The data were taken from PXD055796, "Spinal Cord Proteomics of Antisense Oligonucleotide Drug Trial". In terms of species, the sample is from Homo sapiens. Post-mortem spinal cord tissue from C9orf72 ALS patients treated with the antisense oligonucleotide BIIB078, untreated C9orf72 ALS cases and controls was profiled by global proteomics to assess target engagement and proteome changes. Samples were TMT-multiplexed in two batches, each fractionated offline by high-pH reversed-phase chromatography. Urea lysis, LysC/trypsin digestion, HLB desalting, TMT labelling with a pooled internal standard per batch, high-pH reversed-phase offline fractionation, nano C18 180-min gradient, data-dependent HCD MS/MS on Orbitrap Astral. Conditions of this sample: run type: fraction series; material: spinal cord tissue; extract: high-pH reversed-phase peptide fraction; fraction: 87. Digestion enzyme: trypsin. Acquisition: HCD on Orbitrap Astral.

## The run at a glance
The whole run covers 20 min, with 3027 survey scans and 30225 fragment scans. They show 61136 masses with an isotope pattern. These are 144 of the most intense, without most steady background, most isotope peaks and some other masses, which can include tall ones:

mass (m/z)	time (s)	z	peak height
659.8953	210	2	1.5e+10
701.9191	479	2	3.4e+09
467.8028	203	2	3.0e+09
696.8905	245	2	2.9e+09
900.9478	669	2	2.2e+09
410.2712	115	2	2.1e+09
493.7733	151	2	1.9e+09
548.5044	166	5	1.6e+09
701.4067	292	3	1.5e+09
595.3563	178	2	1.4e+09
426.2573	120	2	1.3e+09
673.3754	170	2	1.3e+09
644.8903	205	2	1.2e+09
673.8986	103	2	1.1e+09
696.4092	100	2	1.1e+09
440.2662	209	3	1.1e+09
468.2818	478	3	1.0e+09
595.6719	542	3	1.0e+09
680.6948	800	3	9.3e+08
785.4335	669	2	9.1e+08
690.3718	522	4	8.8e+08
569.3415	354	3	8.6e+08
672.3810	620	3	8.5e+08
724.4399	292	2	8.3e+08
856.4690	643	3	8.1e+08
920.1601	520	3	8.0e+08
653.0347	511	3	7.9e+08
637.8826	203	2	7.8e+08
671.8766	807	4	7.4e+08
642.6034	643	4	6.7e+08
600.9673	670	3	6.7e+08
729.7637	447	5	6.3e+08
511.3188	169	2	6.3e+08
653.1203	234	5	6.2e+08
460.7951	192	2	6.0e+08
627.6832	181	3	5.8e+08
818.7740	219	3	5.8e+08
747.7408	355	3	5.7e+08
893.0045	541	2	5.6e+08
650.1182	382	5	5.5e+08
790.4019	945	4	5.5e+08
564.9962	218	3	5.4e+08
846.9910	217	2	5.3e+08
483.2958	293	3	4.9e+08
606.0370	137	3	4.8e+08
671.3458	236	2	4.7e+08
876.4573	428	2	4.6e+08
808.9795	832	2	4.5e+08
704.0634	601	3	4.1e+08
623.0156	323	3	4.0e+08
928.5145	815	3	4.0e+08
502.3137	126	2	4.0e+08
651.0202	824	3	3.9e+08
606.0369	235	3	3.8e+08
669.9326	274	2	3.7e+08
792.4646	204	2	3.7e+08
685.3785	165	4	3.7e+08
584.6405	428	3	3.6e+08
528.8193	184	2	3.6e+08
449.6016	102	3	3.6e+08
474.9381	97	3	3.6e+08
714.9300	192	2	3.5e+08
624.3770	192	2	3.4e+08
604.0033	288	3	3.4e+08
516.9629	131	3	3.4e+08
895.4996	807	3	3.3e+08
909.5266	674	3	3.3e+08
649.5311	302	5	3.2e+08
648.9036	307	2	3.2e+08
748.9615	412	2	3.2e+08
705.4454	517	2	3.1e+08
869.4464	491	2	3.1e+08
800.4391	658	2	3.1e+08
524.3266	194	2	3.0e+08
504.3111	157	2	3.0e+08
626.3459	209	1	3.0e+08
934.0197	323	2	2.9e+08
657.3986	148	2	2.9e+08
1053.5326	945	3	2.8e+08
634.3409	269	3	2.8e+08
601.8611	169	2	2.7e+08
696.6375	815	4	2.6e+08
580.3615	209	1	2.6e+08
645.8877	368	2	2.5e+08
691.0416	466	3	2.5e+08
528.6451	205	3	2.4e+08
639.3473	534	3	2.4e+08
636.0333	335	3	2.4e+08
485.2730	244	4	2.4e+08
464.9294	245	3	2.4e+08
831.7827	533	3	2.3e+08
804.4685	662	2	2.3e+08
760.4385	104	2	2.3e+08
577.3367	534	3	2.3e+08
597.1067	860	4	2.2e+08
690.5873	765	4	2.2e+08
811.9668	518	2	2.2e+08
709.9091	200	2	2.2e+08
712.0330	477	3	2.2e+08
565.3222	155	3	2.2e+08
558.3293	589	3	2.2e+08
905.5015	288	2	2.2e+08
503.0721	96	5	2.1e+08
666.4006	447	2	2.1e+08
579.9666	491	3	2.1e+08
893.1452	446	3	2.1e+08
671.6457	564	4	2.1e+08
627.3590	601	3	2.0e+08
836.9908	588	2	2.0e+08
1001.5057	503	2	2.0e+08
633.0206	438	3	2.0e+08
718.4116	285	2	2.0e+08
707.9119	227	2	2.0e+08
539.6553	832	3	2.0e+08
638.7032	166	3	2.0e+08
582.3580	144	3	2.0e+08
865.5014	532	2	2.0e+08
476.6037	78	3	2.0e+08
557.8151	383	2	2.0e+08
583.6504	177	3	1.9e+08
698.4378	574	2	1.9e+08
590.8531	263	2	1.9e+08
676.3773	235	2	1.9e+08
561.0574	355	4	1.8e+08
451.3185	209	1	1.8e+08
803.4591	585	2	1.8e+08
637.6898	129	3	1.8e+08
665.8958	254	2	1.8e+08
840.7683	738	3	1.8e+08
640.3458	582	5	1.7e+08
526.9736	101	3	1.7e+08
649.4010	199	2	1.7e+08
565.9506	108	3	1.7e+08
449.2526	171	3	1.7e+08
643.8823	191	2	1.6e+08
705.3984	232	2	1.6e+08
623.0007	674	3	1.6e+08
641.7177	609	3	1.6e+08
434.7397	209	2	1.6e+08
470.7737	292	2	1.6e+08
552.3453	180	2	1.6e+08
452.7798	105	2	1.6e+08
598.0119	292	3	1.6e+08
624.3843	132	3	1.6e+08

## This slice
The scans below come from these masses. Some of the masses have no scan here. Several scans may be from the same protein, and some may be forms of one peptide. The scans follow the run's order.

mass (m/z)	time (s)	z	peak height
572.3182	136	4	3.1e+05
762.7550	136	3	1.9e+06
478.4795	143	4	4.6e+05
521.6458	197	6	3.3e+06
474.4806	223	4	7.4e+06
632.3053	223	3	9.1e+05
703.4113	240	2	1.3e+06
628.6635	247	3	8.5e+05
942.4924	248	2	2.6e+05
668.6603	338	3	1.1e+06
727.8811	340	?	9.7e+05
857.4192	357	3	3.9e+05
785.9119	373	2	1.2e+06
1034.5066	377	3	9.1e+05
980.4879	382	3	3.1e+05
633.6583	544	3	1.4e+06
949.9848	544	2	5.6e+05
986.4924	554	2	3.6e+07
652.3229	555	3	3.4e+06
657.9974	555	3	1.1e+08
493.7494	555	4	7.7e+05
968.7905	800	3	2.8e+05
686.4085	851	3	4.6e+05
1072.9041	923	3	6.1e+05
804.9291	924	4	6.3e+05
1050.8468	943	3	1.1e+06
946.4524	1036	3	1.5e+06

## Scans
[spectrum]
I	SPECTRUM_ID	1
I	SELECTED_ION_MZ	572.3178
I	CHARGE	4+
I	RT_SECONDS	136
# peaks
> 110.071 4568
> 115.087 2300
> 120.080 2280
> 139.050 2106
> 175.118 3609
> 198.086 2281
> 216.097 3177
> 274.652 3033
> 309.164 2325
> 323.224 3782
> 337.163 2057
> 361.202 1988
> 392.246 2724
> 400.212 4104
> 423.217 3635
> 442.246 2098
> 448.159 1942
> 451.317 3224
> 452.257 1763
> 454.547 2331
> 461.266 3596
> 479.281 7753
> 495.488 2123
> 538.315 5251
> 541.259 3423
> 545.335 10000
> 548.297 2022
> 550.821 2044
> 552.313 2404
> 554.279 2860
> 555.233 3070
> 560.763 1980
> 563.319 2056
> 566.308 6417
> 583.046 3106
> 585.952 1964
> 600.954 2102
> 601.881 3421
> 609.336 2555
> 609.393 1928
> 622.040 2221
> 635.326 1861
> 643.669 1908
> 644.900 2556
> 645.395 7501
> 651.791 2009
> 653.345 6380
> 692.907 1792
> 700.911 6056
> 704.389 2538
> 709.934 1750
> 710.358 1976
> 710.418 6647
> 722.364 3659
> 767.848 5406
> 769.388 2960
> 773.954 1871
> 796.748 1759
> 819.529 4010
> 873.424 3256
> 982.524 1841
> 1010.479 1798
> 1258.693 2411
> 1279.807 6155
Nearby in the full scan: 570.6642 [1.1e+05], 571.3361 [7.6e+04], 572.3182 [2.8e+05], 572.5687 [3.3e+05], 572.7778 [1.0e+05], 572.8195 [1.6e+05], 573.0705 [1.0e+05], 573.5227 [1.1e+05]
First choice: (tmtpro)-SSSSSQESLNRPLSAK(tmtpro) 99%
What each peak is: {"392.246": "b(1)", "451.317": "y(1)", "461.266": "b(2)-18", "479.281": "b(2)", "538.315": "a(3)", "545.335": "y(7)(2+)", "548.297": "b(3)-18", "566.308": "b(3)", "601.881": "y(8)(2+)", "609.393": "y(3)", "635.326": "b(4)-18", "645.395": "y(9)(2+)", "653.345": "b(4)", "700.911": "y(10)-18(2+)", "722.364": "b(5)-18", "773.954": "y(11)(2+)", "819.529": "y(5)"}

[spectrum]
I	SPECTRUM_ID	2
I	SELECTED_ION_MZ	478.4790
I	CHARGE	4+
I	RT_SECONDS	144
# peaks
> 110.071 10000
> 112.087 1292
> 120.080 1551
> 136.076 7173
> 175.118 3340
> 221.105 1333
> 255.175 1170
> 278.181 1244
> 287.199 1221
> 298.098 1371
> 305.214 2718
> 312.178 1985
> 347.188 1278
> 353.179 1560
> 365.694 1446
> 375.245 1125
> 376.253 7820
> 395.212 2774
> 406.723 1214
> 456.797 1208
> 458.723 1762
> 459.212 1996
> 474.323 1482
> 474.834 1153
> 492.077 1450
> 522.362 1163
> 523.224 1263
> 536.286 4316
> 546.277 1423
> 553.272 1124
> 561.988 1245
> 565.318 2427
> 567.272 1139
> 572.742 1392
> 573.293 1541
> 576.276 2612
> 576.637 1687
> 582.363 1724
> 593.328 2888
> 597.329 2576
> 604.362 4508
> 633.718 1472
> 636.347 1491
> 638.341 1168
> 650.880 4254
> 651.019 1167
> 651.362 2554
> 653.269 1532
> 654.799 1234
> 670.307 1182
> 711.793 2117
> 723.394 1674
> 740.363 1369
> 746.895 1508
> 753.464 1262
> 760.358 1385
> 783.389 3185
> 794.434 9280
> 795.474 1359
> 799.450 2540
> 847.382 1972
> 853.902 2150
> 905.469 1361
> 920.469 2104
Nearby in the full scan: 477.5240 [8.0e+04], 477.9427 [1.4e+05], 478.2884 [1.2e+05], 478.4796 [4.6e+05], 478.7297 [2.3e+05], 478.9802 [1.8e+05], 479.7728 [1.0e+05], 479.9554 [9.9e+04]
First choice: (tmtpro)-ALDYC(cam)HSMGIM(ox)HR 98%
What each peak is: {"110.071": "H immonium", "112.087": "R-17 immonium", "136.076": "Y immonium", "175.118": "y(1)", "305.214": "cleaved tag", "312.178": "y(2)", "376.253": "b(1)", "395.212": "y(3)-64", "459.212": "y(3)", "565.318": "y(5)-64", "567.272": "b(7)-18(2+)", "572.742": "y(9)(2+)", "576.276": "b(7)(2+)", "604.362": "b(3)", "670.307": "b(9)(2+)", "711.793": "y(11)(2+)", "760.358": "y(6)", "783.389": "y(7)-64", "847.382": "y(7)"}

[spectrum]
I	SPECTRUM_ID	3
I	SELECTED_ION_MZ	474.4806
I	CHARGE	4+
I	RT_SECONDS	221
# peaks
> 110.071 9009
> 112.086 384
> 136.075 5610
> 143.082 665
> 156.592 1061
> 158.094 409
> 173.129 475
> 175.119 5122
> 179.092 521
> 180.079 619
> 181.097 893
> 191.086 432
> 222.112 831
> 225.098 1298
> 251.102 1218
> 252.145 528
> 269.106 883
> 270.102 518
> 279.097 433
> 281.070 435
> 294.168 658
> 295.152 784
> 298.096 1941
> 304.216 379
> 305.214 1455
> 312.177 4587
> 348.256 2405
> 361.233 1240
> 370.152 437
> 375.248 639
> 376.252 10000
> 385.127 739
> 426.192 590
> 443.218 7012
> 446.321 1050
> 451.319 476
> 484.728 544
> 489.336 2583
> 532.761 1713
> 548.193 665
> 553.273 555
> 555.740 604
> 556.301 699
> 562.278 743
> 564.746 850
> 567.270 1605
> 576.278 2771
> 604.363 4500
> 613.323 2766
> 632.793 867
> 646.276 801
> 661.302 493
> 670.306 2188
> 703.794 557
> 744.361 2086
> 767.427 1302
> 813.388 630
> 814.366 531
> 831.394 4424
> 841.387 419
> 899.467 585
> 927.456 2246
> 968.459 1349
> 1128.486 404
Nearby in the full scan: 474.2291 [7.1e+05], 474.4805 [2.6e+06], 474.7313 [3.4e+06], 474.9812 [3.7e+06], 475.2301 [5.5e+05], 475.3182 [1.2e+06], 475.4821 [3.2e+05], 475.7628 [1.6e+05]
Against scan 2, the neutral mass is about 15.99 Da lighter. The peaks in common include scan 2's b(1), b(3), b(7)(2+), b(9)(2+), y(1) and y(2). Moved by the same mass, divided by the ion's charge: scan 2's y(3) to 443.218, y(6) to 744.361, y(7) to 831.394, y(9)(2+) to 564.746, y(11)(2+) to 703.794.
First choice: (tmtpro)-ALDYC(cam)HSMGIMHR 99%
What each peak is: {"110.071": "H immonium", "112.086": "R-17 immonium", "136.075": "Y immonium", "156.592": "y(2)(2+)", "158.094": "y(1)-17", "175.119": "y(1)", "222.112": "y(3)(2+)", "225.098": "int HS", "251.102": "int DY-28", "269.106": "int MH", "270.102": "int C(cam)H-28", "279.097": "int DY", "294.168": "y(2)-18", "295.152": "y(2)-17", "298.096": "int C(cam)H", "305.214": "cleaved tag", "312.177": "y(2)", "348.256": "a(1)", "376.252": "b(1)", "385.127": "int C(cam)HS", "426.192": "y(3)-17", "443.218": "y(3)", "484.728": "y(8)(2+)", "489.336": "b(2)", "532.761": "b(6)(2+)", "548.193": "int YC(cam)HS", "555.740": "y(9)-18(2+)", "556.301": "y(4)", "564.746": "y(9)(2+)", "567.270": "b(7)-18(2+)", "576.278": "b(7)(2+)", "604.363": "b(3)", "613.323": "y(5)", "632.793": "b(8)-18(2+)", "646.276": "y(10)(2+)", "661.302": "b(9)-18(2+)", "670.306": "b(9)(2+)", "703.794": "y(11)(2+)", "744.361": "y(6)", "767.427": "b(4)", "813.388": "y(7)-18", "814.366": "y(7)-17", "831.394": "y(7)", "899.467": "a(5)", "927.456": "b(5)", "968.459": "y(8)", "1128.486": "y(9)"}

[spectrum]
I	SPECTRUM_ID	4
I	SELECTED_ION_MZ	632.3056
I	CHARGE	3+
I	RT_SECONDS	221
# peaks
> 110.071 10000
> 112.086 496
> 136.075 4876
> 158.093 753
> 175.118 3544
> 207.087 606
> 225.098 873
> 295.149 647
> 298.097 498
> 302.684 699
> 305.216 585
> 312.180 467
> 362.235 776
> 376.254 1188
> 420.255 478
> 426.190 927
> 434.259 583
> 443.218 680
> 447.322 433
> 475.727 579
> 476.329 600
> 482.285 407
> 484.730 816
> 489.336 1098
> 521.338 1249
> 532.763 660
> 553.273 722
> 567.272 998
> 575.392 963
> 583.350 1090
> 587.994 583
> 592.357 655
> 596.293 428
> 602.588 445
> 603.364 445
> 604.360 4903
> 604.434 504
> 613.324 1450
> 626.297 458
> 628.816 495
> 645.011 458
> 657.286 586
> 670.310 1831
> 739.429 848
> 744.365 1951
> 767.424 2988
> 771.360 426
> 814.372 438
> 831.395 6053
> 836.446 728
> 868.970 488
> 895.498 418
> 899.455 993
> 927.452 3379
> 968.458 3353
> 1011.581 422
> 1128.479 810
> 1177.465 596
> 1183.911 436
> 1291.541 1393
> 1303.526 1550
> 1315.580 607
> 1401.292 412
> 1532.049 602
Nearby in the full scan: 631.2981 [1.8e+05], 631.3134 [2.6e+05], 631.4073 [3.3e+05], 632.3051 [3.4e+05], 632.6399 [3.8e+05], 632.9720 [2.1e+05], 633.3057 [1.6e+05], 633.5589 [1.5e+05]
The same neutral mass as scan 3, at another charge and at about the same time. Shared peaks include scan 3's y(2), y(3), y(5), y(6), y(7), y(8), y(8)(2+) and y(9).
First choice: (tmtpro)-ALDYC(cam)HSMGIMHR 99%
What each peak is: {"110.071": "H immonium", "112.086": "R-17 immonium", "136.075": "Y immonium", "158.093": "y(1)-17", "175.118": "y(1)", "207.087": "int HS-18", "225.098": "int HS", "295.149": "y(2)-17", "298.097": "int C(cam)H", "305.216": "cleaved tag", "312.180": "y(2)", "376.254": "b(1)", "426.190": "y(3)-17", "443.218": "y(3)", "475.727": "y(8)-18(2+)", "484.730": "y(8)(2+)", "489.336": "b(2)", "532.763": "b(6)(2+)", "567.272": "b(7)-18(2+)", "596.293": "y(5)-17", "604.360": "b(3)", "613.324": "y(5)", "626.297": "parent-18(3+)", "670.310": "b(9)(2+)", "739.429": "a(4)", "744.365": "y(6)", "767.424": "b(4)", "814.372": "y(7)-17", "831.395": "y(7)", "899.455": "a(5)", "927.452": "b(5)", "968.458": "y(8)", "1128.479": "y(9)", "1291.541": "y(10)"}

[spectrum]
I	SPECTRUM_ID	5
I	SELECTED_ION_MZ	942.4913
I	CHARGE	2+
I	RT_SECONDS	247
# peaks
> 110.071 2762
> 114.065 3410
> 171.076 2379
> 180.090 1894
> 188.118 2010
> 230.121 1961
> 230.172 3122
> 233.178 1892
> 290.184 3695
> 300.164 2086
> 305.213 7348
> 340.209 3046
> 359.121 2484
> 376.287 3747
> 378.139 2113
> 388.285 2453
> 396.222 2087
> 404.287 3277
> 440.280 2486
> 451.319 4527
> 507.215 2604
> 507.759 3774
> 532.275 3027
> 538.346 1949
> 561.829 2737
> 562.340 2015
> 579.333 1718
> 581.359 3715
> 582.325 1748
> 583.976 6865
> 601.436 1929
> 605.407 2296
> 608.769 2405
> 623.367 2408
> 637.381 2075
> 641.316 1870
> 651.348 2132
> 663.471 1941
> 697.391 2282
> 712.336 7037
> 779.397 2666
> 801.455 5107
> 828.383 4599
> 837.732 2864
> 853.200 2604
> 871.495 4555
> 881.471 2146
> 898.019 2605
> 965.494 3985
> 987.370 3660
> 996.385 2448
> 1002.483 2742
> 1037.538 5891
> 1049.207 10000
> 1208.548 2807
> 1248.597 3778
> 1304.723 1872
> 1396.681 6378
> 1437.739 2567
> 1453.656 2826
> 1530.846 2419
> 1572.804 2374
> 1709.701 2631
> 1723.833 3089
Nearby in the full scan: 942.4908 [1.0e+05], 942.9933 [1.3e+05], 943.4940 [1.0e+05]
First choice: (tmtpro)-VC(cam)SQYAAYGEK(tmtpro) 90%
What each peak is: {"305.213": "cleaved tag", "376.287": "a(1)", "404.287": "b(1)", "451.319": "y(1)", "637.381": "y(3)", "651.348": "b(3)", "779.397": "b(4)", "871.495": "y(5)"}

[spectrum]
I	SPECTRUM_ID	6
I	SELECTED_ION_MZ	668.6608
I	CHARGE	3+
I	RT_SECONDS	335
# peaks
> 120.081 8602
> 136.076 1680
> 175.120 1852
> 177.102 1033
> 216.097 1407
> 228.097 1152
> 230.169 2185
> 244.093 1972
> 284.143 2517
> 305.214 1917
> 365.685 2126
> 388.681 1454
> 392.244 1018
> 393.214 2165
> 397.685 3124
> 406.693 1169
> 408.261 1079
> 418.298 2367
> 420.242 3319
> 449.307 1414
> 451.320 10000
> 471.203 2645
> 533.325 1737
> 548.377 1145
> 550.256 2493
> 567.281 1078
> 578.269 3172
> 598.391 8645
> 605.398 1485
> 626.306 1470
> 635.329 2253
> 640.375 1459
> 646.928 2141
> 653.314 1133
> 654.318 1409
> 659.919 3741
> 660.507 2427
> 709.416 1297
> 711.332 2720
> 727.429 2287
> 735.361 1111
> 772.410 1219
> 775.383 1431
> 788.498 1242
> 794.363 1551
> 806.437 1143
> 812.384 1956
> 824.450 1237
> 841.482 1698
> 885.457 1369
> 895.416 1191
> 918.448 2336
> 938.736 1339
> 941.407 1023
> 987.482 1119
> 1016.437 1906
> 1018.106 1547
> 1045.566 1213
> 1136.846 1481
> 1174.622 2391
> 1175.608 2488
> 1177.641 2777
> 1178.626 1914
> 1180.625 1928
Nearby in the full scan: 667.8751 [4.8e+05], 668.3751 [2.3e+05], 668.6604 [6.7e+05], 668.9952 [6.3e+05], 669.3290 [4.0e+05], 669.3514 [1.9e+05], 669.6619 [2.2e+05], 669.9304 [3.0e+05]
First choice: (tmtpro)-DM(ox)SGTM(ox)GFNEFK(tmtpro) 99%
What each peak is: {"120.081": "F immonium", "305.214": "cleaved tag", "392.244": "a(1)", "420.242": "b(1)", "451.320": "y(1)", "567.281": "b(2)", "598.391": "y(2)", "626.306": "a(3)", "654.318": "b(3)", "709.416": "y(3)-18", "711.332": "b(4)", "727.429": "y(3)", "794.363": "b(5)-18", "812.384": "b(5)", "824.450": "y(4)-17", "841.482": "y(4)", "895.416": "b(6)-64", "941.407": "b(6)-18", "1016.437": "b(7)", "1045.566": "y(6)"}

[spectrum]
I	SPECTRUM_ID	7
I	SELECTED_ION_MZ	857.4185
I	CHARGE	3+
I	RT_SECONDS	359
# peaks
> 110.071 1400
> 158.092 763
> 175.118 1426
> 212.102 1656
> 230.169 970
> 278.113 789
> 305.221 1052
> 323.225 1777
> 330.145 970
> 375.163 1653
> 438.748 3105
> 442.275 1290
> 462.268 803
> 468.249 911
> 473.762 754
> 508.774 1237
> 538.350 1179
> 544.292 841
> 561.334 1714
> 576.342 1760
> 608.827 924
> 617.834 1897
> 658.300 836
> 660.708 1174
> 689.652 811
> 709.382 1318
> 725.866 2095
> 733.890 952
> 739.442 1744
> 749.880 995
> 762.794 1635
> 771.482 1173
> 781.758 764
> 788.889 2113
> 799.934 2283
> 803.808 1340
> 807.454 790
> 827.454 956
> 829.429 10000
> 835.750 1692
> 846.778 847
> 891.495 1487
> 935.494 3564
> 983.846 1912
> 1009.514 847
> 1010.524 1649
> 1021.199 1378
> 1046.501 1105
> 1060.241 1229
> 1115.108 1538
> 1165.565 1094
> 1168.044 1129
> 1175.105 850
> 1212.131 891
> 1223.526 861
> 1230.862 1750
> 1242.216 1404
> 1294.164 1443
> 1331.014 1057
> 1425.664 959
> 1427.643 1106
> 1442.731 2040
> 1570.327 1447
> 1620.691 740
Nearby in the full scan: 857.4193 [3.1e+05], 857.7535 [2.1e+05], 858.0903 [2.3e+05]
First choice: (tmtpro)-YTIGHAWTTDYGC(cam)SDSK(tmtpro) 90%
What each peak is: {"110.071": "H immonium", "438.748": "b(5)(2+)", "538.350": "y(2)", "608.827": "b(8)-18(2+)", "617.834": "b(8)(2+)", "725.866": "b(10)(2+)"}

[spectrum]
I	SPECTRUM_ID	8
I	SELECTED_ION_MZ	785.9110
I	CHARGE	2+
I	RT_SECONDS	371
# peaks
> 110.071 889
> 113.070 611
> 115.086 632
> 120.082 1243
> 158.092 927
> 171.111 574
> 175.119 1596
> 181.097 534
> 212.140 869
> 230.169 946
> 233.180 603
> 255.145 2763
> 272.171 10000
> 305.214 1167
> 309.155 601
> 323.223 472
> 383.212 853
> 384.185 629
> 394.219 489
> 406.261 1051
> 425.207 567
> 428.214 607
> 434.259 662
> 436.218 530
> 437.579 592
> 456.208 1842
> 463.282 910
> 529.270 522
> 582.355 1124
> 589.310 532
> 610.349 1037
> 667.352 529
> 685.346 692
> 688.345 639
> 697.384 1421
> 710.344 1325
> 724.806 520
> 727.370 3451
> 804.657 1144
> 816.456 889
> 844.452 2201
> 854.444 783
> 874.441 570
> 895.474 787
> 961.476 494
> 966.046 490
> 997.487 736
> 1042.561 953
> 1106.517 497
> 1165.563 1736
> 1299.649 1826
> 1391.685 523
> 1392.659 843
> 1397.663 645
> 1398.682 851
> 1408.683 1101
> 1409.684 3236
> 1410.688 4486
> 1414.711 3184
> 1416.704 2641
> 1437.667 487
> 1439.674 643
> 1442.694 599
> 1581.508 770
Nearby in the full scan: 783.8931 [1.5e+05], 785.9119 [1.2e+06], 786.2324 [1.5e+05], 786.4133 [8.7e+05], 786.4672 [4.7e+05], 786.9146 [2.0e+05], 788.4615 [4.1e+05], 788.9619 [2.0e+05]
First choice: (tmtpro)-TGFSFPTQEPR 99%
What each peak is: {"120.082": "F immonium", "158.092": "y(1)-17", "175.119": "y(1)", "255.145": "y(2)-17", "272.171": "y(2)", "305.214": "cleaved tag", "384.185": "y(3)-17", "406.261": "b(1)", "456.208": "int PTQE", "463.282": "b(2)", "529.270": "y(4)", "582.355": "a(3)", "610.349": "b(3)", "697.384": "b(4)", "710.344": "y(6)-17", "727.370": "y(6)", "816.456": "a(5)", "844.452": "b(5)", "874.441": "y(7)", "961.476": "y(8)", "1042.561": "b(7)", "1165.563": "y(10)", "1299.649": "b(9)"}

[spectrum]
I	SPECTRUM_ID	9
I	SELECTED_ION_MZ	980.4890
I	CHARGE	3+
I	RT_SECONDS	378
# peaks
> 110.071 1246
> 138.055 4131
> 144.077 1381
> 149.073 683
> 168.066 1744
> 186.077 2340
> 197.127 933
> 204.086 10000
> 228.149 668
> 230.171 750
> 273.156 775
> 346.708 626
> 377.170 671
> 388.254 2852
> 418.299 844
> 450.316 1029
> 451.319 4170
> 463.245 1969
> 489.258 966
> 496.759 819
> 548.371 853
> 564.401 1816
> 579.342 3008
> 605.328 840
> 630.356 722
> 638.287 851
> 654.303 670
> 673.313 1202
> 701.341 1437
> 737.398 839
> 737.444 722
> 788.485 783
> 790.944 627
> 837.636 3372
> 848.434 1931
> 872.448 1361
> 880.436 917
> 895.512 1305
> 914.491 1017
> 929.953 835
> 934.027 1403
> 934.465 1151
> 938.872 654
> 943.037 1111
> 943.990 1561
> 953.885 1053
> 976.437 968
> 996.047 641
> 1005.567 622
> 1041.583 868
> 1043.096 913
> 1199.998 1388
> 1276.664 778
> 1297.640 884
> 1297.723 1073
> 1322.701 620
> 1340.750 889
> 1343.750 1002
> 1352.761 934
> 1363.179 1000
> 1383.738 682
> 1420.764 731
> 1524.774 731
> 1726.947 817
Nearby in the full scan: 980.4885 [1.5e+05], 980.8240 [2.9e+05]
First choice: (tmtpro)-ITSN(HexNAc2Hex4)ATSDLNIK(tmtpro) 90%
What each peak is: {"138.055": "HexNAc fragment", "168.066": "HexNAc-2H2O", "186.077": "HexNAc-H2O", "204.086": "HexNAc", "418.299": "b(1)", "451.319": "y(1)", "564.401": "y(2)", "872.448": "Y4(3+)", "943.037": "Y0(2+)"}

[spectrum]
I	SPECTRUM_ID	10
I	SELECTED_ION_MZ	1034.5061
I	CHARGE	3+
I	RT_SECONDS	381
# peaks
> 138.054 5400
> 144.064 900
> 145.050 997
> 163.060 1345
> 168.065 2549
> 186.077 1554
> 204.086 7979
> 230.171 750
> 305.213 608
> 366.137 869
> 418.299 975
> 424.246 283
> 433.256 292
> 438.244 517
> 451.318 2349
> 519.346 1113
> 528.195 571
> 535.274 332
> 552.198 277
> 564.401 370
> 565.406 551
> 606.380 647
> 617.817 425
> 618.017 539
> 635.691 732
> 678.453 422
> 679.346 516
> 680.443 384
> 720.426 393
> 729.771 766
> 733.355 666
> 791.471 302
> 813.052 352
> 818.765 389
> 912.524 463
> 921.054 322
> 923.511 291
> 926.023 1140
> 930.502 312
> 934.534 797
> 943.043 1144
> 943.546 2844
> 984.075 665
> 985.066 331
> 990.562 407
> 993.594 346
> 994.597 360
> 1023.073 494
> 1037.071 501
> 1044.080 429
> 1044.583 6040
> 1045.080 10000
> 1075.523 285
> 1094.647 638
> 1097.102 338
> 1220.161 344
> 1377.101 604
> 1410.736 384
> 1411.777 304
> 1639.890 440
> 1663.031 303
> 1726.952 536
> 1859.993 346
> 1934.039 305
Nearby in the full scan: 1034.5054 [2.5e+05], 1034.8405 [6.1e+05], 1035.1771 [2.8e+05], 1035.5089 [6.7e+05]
First choice: (tmtpro)-ITSN(HexNAc2Hex5)ATSDLNIK(tmtpro) 90%
What each peak is: {"138.054": "HexNAc fragment", "144.064": "HexNAc fragment", "168.065": "HexNAc-2H2O", "186.077": "HexNAc-H2O", "204.086": "HexNAc", "305.213": "cleaved tag", "366.137": "HexHexNAc", "418.299": "b(1)", "451.318": "y(1)", "519.346": "b(2)", "528.195": "Hex2HexNAc", "564.401": "y(2)", "606.380": "b(3)", "678.453": "y(3)", "720.426": "b(4)", "791.471": "b(5)", "943.043": "Y0(2+)", "993.594": "y(6)", "994.597": "y(6) M+1", "1044.583": "Y1(2+)", "1045.080": "Y1(2+) M+1", "1094.647": "y(7)"}

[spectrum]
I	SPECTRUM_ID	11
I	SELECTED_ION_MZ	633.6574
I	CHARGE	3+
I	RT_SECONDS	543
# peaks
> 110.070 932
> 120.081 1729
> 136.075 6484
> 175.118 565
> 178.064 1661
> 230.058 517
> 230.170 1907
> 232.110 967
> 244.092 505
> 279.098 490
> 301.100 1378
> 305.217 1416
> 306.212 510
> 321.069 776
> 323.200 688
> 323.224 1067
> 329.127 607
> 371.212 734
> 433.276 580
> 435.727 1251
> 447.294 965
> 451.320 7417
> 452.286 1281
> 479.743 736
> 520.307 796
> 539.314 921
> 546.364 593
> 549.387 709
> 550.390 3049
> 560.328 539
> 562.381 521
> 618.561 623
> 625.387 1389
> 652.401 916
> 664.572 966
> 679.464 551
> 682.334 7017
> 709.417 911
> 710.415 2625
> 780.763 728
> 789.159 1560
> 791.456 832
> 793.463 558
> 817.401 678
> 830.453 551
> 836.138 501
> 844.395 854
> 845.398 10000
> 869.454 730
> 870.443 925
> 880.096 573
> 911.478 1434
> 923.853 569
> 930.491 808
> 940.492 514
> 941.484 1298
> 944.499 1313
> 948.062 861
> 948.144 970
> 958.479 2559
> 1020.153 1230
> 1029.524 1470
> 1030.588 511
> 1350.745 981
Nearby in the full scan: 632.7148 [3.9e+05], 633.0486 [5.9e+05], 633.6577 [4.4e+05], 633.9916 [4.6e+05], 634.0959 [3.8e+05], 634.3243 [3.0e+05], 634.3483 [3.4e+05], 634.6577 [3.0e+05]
First choice: (tmtpro)-FDDYIAC(cam)C(cam)VK(tmtpro) 99%
What each peak is: {"120.081": "F immonium", "136.075": "Y immonium", "279.098": "int DY", "321.069": "int C(cam)C(cam)", "435.727": "y(4)(2+)", "451.320": "y(1)", "452.286": "b(1)", "539.314": "a(2)", "550.390": "y(2)", "682.334": "b(3)", "710.415": "y(3)", "817.401": "a(4)", "845.398": "b(4)", "870.443": "y(4)", "930.491": "a(5)", "941.484": "y(5)", "958.479": "b(5)", "1029.524": "b(6)"}

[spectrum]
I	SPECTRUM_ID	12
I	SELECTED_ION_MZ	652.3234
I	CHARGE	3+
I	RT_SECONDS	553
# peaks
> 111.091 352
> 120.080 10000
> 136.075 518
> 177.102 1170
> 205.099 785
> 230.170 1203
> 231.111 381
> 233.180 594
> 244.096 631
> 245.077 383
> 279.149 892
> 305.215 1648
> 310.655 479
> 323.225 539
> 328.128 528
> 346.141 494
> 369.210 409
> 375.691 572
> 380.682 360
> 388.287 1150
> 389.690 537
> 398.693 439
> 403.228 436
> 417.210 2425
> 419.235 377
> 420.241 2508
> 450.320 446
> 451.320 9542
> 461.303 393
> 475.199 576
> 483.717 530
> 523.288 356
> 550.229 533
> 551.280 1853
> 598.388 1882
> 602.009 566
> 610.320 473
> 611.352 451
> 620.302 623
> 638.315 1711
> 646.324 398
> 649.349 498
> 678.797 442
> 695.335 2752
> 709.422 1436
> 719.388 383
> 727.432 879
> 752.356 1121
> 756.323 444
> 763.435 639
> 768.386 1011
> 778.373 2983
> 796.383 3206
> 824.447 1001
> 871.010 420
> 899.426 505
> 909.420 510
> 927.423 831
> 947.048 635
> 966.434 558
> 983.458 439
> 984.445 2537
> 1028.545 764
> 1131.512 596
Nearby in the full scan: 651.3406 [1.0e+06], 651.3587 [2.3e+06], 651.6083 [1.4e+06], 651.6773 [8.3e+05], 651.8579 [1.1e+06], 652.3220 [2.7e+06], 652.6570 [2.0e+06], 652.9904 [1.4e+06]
Relative to scan 6, this peptide measures about 49.01 Da lighter. The peaks in common include scan 6's b(1), y(1), y(2) and y(3).
First choice: (tmtpro)-DMSGTMGFN(-nh3)EFK(tmtpro) 90%
What each peak is: {"120.080": "F immonium", "177.102": "int GF-28", "205.099": "int GF", "305.215": "cleaved tag", "420.241": "b(1)", "451.320": "y(1)", "523.288": "a(2)", "551.280": "b(2)", "598.388": "y(2)", "610.320": "a(3)", "620.302": "b(3)-18", "638.315": "b(3)", "646.324": "parent-18(3+)", "695.335": "b(4)", "709.422": "y(3)-18", "727.432": "y(3)", "768.386": "a(5)", "778.373": "b(5)-18", "796.383": "b(5)", "824.447": "y(4)", "899.426": "a(6)", "909.420": "b(6)-18", "927.423": "b(6)", "966.434": "b(7)-18", "984.445": "b(7)", "1028.545": "y(6)", "1131.512": "b(8)"}

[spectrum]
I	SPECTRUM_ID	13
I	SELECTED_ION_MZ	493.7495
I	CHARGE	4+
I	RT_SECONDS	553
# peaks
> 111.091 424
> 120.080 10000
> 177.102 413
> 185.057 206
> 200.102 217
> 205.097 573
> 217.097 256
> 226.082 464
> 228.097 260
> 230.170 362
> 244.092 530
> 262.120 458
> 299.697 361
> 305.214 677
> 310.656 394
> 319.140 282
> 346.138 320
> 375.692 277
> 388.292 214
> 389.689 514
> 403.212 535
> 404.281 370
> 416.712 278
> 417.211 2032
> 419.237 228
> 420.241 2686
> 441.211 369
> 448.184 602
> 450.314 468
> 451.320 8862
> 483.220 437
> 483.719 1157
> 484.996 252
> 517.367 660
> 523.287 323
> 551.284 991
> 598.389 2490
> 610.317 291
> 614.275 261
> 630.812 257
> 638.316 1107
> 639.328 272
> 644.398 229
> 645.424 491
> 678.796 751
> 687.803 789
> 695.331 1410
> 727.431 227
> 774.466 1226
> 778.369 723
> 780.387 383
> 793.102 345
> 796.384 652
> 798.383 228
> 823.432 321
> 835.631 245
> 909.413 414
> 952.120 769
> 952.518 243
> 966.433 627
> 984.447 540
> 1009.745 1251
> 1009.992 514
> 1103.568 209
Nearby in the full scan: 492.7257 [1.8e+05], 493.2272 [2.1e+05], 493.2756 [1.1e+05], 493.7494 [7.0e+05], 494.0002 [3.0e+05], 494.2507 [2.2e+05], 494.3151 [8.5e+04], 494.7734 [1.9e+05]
Against scan 12, this peptide measures about 17.02 Da heavier. Shared peaks include scan 12's b(2), b(3), b(4), b(5), b(7), y(1), y(2) and y(3).
First choice: (tmtpro)-DMSGTMGFNEFK(tmtpro) 99%
What each peak is: {"120.080": "F immonium", "177.102": "int GF-28", "205.097": "int GF", "226.082": "int NE-18", "244.092": "int NE", "262.120": "int FN", "299.697": "y(2)(2+)", "305.214": "cleaved tag", "319.140": "int GFN", "420.241": "b(1)", "448.184": "int GFNE", "451.320": "y(1)", "523.287": "y(6)(2+)", "551.284": "b(2)", "598.389": "y(2)", "610.317": "a(3)", "630.812": "y(8)-17(2+)", "638.316": "b(3)", "639.328": "y(8)(2+)", "695.331": "b(4)", "727.431": "y(3)", "778.369": "b(5)-18", "796.384": "b(5)", "909.413": "b(6)-18", "966.433": "b(7)-18", "984.447": "b(7)"}

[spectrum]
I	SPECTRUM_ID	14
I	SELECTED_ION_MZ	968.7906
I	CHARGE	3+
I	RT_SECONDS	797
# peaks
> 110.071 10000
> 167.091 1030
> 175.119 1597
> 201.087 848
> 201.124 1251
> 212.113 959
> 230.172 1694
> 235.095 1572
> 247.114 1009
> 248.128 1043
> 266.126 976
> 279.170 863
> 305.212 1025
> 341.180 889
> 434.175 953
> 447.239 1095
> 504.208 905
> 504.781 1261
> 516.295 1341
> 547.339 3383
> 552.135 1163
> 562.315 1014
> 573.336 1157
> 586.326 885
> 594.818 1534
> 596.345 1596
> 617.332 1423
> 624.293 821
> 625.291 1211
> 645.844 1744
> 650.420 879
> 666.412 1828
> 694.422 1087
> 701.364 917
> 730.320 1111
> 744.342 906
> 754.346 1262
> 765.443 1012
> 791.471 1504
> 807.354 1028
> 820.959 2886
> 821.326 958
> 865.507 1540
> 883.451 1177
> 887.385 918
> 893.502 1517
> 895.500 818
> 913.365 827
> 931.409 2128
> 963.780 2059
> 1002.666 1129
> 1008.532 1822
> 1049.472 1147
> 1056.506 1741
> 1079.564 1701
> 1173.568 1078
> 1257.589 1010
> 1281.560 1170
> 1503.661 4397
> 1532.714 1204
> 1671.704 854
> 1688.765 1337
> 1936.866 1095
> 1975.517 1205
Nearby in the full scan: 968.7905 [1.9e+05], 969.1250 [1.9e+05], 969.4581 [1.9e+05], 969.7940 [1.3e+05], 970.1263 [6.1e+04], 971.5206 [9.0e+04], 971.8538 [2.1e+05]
First choice: (tmtpro)-LEFAQDAHGQPDVSAFDFTSMMR 99%
What each peak is: {"110.071": "H immonium", "175.119": "y(1)", "266.126": "int AHG", "305.212": "cleaved tag", "547.339": "b(2)", "625.291": "y(5)", "666.412": "a(3)", "694.422": "b(3)", "701.364": "b(10)(2+)", "754.346": "y(6)-18", "765.443": "b(4)", "807.354": "y(14)-18(2+)", "865.507": "a(5)", "887.385": "y(7)", "893.502": "b(5)", "1008.532": "b(6)", "1079.564": "b(7)", "1503.661": "y(13)", "1671.704": "y(15)-17", "1688.765": "y(15)"}

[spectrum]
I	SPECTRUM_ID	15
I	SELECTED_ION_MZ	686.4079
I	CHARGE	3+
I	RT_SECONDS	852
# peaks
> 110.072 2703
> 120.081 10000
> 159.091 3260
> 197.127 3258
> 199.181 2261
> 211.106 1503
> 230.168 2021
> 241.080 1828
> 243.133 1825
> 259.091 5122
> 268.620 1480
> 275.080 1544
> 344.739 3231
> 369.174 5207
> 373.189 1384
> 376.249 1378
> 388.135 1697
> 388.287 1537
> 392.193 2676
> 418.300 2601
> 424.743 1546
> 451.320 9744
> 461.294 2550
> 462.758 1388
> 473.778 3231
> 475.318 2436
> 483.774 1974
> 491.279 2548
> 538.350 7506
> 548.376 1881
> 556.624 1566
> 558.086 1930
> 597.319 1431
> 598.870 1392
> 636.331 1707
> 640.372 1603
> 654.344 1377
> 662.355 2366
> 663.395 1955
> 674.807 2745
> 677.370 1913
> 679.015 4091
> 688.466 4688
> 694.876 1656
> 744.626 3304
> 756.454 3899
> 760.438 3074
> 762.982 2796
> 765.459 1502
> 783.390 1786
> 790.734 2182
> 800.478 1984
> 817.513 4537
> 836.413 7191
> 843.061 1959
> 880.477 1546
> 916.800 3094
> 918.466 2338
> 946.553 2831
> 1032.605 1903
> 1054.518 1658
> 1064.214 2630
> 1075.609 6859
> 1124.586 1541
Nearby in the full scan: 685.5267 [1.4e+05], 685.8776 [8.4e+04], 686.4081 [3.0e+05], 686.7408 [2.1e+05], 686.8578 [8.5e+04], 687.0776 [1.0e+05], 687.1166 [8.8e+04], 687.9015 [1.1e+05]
First choice: (tmtpro)-R(cit)LLEEEIIAFSK(tmtpro) 80%; or another sequence or form 20%
What each peak is: {"120.081": "F immonium", "344.739": "b(3)(2+)", "388.135": "int EEE", "451.320": "y(1)", "473.778": "b(5)(2+)", "538.350": "y(2)", "688.466": "b(3)", "756.454": "y(4)", "760.438": "b(10)(2+)", "800.478": "b(4)-17", "817.513": "b(4)", "946.553": "b(5)", "1075.609": "b(6)"}

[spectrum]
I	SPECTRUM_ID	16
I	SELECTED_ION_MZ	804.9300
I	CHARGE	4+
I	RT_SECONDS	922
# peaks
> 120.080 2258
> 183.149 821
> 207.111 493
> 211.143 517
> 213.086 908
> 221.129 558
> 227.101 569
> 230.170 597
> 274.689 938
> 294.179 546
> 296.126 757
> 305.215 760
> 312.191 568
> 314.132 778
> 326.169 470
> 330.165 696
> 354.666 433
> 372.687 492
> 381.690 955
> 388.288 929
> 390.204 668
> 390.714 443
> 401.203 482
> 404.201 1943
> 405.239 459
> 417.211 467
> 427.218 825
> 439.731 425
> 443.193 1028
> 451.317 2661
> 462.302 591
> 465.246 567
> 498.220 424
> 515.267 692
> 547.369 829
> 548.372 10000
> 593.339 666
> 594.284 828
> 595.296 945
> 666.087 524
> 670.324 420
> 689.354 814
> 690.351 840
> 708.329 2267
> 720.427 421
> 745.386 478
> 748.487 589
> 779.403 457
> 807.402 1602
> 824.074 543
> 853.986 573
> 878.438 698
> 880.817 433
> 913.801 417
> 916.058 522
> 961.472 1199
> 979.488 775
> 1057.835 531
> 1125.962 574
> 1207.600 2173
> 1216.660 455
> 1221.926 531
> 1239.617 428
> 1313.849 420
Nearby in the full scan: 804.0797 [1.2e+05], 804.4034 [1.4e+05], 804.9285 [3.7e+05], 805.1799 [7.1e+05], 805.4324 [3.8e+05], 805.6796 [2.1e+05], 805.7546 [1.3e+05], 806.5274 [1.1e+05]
First choice: (tmtpro)-C(cam)ENVATLDPITFETPESFISLPK(tmtpro) 90%
What each peak is: {"120.080": "F immonium", "183.149": "int PI-28", "211.143": "int PI", "213.086": "int DP", "227.101": "int PE", "274.689": "y(2)(2+)", "294.179": "int PIT-18", "296.126": "int PES-18", "305.215": "cleaved tag", "312.191": "int PIT", "314.132": "int PES", "326.169": "int LDP", "330.165": "int TLD", "401.203": "int ATLD", "427.218": "int TLDP", "451.317": "y(1)", "465.246": "b(1)", "548.372": "y(2)", "594.284": "b(2)", "689.354": "int PITFET", "708.329": "b(3)", "748.487": "y(4)", "779.403": "a(4)", "807.402": "b(4)", "878.438": "b(5)", "961.472": "b(6)-18", "979.488": "b(6)", "1207.600": "b(8)"}

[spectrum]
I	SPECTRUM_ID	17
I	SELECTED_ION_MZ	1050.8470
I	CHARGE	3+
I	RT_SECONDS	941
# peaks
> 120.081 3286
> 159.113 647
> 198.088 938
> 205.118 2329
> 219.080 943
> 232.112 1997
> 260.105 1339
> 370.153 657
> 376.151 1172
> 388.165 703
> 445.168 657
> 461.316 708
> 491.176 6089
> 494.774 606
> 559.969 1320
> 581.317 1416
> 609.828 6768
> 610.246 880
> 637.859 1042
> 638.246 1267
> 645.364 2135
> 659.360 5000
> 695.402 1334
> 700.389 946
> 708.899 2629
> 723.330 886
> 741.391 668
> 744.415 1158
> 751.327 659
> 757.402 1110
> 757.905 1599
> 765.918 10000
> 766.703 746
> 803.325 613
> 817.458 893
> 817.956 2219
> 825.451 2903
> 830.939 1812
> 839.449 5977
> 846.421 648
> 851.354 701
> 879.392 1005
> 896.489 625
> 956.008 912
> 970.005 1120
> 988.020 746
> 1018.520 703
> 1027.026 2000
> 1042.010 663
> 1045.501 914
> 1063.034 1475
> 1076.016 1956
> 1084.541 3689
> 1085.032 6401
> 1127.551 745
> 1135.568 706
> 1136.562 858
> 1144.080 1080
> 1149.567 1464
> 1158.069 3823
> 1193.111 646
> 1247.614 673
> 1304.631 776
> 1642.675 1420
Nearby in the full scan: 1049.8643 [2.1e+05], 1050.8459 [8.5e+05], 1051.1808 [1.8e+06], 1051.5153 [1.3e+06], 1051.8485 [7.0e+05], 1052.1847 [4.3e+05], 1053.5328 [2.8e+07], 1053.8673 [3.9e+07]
First choice: (tmtpro)-RRDTAQQ(deam)GVVNFPYDDFIQC(cam)VMSV 35%; or (tmtpro)-RRDTAQ(deam)QGVVNFPYDDFIQC(cam)VMSV 35%; or another sequence or form 30%
Too few site-determining ions to place the modification firmly.
What each peak is, taking the likeliest candidate: {"120.081": "F immonium", "205.118": "y(2)", "219.080": "int MS", "232.112": "int C(cam)V-28", "260.105": "int C(cam)V", "376.151": "int PYD", "388.165": "int QC(cam)V", "461.316": "b(1)", "491.176": "int PYDD", "581.317": "b(7)(2+)", "609.828": "b(8)(2+)", "638.246": "int PYDDF", "659.360": "b(9)(2+)", "700.389": "b(10)-17(2+)", "708.899": "b(10)(2+)", "751.327": "int PYDDFI", "757.402": "b(11)-17(2+)", "757.905": "b(11)-17(2+) M+1", "765.918": "b(11)(2+)", "830.939": "b(12)-17(2+)", "839.449": "b(12)(2+)", "1018.520": "b(15)-17(2+)", "1027.026": "b(15)(2+)", "1076.016": "b(16)-17(2+)", "1084.541": "b(16)(2+)", "1149.567": "b(17)-17(2+)", "1158.069": "b(17)(2+)"}

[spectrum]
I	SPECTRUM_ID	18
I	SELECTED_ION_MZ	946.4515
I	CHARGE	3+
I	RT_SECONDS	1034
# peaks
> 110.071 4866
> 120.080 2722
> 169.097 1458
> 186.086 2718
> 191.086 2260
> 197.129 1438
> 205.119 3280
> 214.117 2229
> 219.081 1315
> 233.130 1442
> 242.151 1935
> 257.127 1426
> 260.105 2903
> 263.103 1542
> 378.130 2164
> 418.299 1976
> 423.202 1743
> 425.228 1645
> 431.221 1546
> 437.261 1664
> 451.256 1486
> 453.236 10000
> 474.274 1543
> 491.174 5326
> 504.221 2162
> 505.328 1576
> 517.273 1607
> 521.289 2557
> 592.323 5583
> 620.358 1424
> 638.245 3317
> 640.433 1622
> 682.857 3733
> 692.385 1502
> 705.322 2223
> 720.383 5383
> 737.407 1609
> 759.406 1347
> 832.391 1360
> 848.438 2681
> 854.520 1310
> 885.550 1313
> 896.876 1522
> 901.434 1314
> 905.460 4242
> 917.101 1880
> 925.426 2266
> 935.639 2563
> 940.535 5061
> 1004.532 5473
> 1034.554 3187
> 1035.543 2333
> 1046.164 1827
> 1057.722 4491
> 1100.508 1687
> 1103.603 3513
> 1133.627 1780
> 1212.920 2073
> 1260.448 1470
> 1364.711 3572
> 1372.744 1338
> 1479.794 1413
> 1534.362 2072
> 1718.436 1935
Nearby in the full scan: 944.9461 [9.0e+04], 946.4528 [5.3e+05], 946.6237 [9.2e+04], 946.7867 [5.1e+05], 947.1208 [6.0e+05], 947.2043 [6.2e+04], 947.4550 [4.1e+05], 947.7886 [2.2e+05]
First choice: (tmtpro)-DTAQQGVVNFPYDDFIQC(cam)VMSV 90%
What each peak is: {"120.080": "F immonium", "205.119": "y(2)", "378.130": "int DDF", "491.174": "int PYDD", "521.289": "b(2)", "592.323": "b(3)", "638.245": "int PYDDF", "692.385": "a(4)", "720.383": "b(4)", "848.438": "b(5)", "905.460": "b(6)", "1004.532": "b(7)", "1103.603": "b(8)", "1364.711": "b(10)"}

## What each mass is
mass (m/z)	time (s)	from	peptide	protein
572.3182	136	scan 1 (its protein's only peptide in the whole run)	(tmtpro)-SSSSSQESLNRPLSAK(tmtpro)	CLASP1 (rests on one peptide)
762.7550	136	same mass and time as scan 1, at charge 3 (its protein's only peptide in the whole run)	(tmtpro)-SSSSSQESLNRPLSAK(tmtpro)	CLASP1 (rests on one peptide)
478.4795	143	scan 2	(tmtpro)-ALDYC(cam)HSMGIM(ox)HR	CSNK2A1 (or a close relative)
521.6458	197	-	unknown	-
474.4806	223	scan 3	(tmtpro)-ALDYC(cam)HSMGIMHR	CSNK2A1 (or a close relative)
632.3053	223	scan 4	(tmtpro)-ALDYC(cam)HSMGIMHR	CSNK2A1 (or a close relative)
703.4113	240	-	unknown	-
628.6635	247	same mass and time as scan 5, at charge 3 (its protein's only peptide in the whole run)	(tmtpro)-VC(cam)SQYAAYGEK(tmtpro)	GC (rests on one peptide)
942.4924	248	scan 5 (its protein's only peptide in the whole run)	(tmtpro)-VC(cam)SQYAAYGEK(tmtpro)	GC (rests on one peptide)
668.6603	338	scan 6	(tmtpro)-DM(ox)SGTM(ox)GFNEFK(tmtpro)	SRI
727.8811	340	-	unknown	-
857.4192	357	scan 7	(tmtpro)-YTIGHAWTTDYGC(cam)SDSK(tmtpro)	PREP
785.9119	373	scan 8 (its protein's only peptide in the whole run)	(tmtpro)-TGFSFPTQEPR	SORBS3 (rests on one peptide)
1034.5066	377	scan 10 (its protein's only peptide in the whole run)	(tmtpro)-ITSN(HexNAc2Hex5)ATSDLNIK(tmtpro)	SGCB (rests on one peptide)
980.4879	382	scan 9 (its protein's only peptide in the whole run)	(tmtpro)-ITSN(HexNAc2Hex4)ATSDLNIK(tmtpro)	SGCB (rests on one peptide)
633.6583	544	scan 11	(tmtpro)-FDDYIAC(cam)C(cam)VK(tmtpro)	SRI
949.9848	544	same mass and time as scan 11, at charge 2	(tmtpro)-FDDYIAC(cam)C(cam)VK(tmtpro)	SRI
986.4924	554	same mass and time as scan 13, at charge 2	(tmtpro)-DMSGTMGFNEFK(tmtpro)	SRI
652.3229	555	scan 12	(tmtpro)-DMSGTMGFN(-nh3)EFK(tmtpro)	SRI
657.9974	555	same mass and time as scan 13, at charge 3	(tmtpro)-DMSGTMGFNEFK(tmtpro)	SRI
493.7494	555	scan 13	(tmtpro)-DMSGTMGFNEFK(tmtpro)	SRI
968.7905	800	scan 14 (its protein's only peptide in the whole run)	(tmtpro)-LEFAQDAHGQPDVSAFDFTSMMR	MICAL1 (rests on one peptide)
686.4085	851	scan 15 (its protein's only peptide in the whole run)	(tmtpro)-R(cit)LLEEEIIAFSK(tmtpro) (uncertain)	SEPTIN10, if the peptide is right (rests on one peptide)
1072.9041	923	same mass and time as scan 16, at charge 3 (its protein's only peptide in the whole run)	(tmtpro)-C(cam)ENVATLDPITFETPESFISLPK(tmtpro)	NRXN1 (rests on one peptide)
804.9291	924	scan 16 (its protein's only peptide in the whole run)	(tmtpro)-C(cam)ENVATLDPITFETPESFISLPK(tmtpro)	NRXN1 (rests on one peptide)
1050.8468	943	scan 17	(tmtpro)-RRDTAQQ(deam)GVVNFPYDDFIQC(cam)VMSV (only a guess)	SRI, if the peptide is right
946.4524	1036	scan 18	(tmtpro)-DTAQQGVVNFPYDDFIQC(cam)VMSV	SRI

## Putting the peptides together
- Scans 6, 11, 12, 13 and 18: 3 peptides of Sorcin (SRI, P30626). These scans cover residues 85-96, 156-165 and 177-198 of its 198 residues. Scan 17 may belong here too.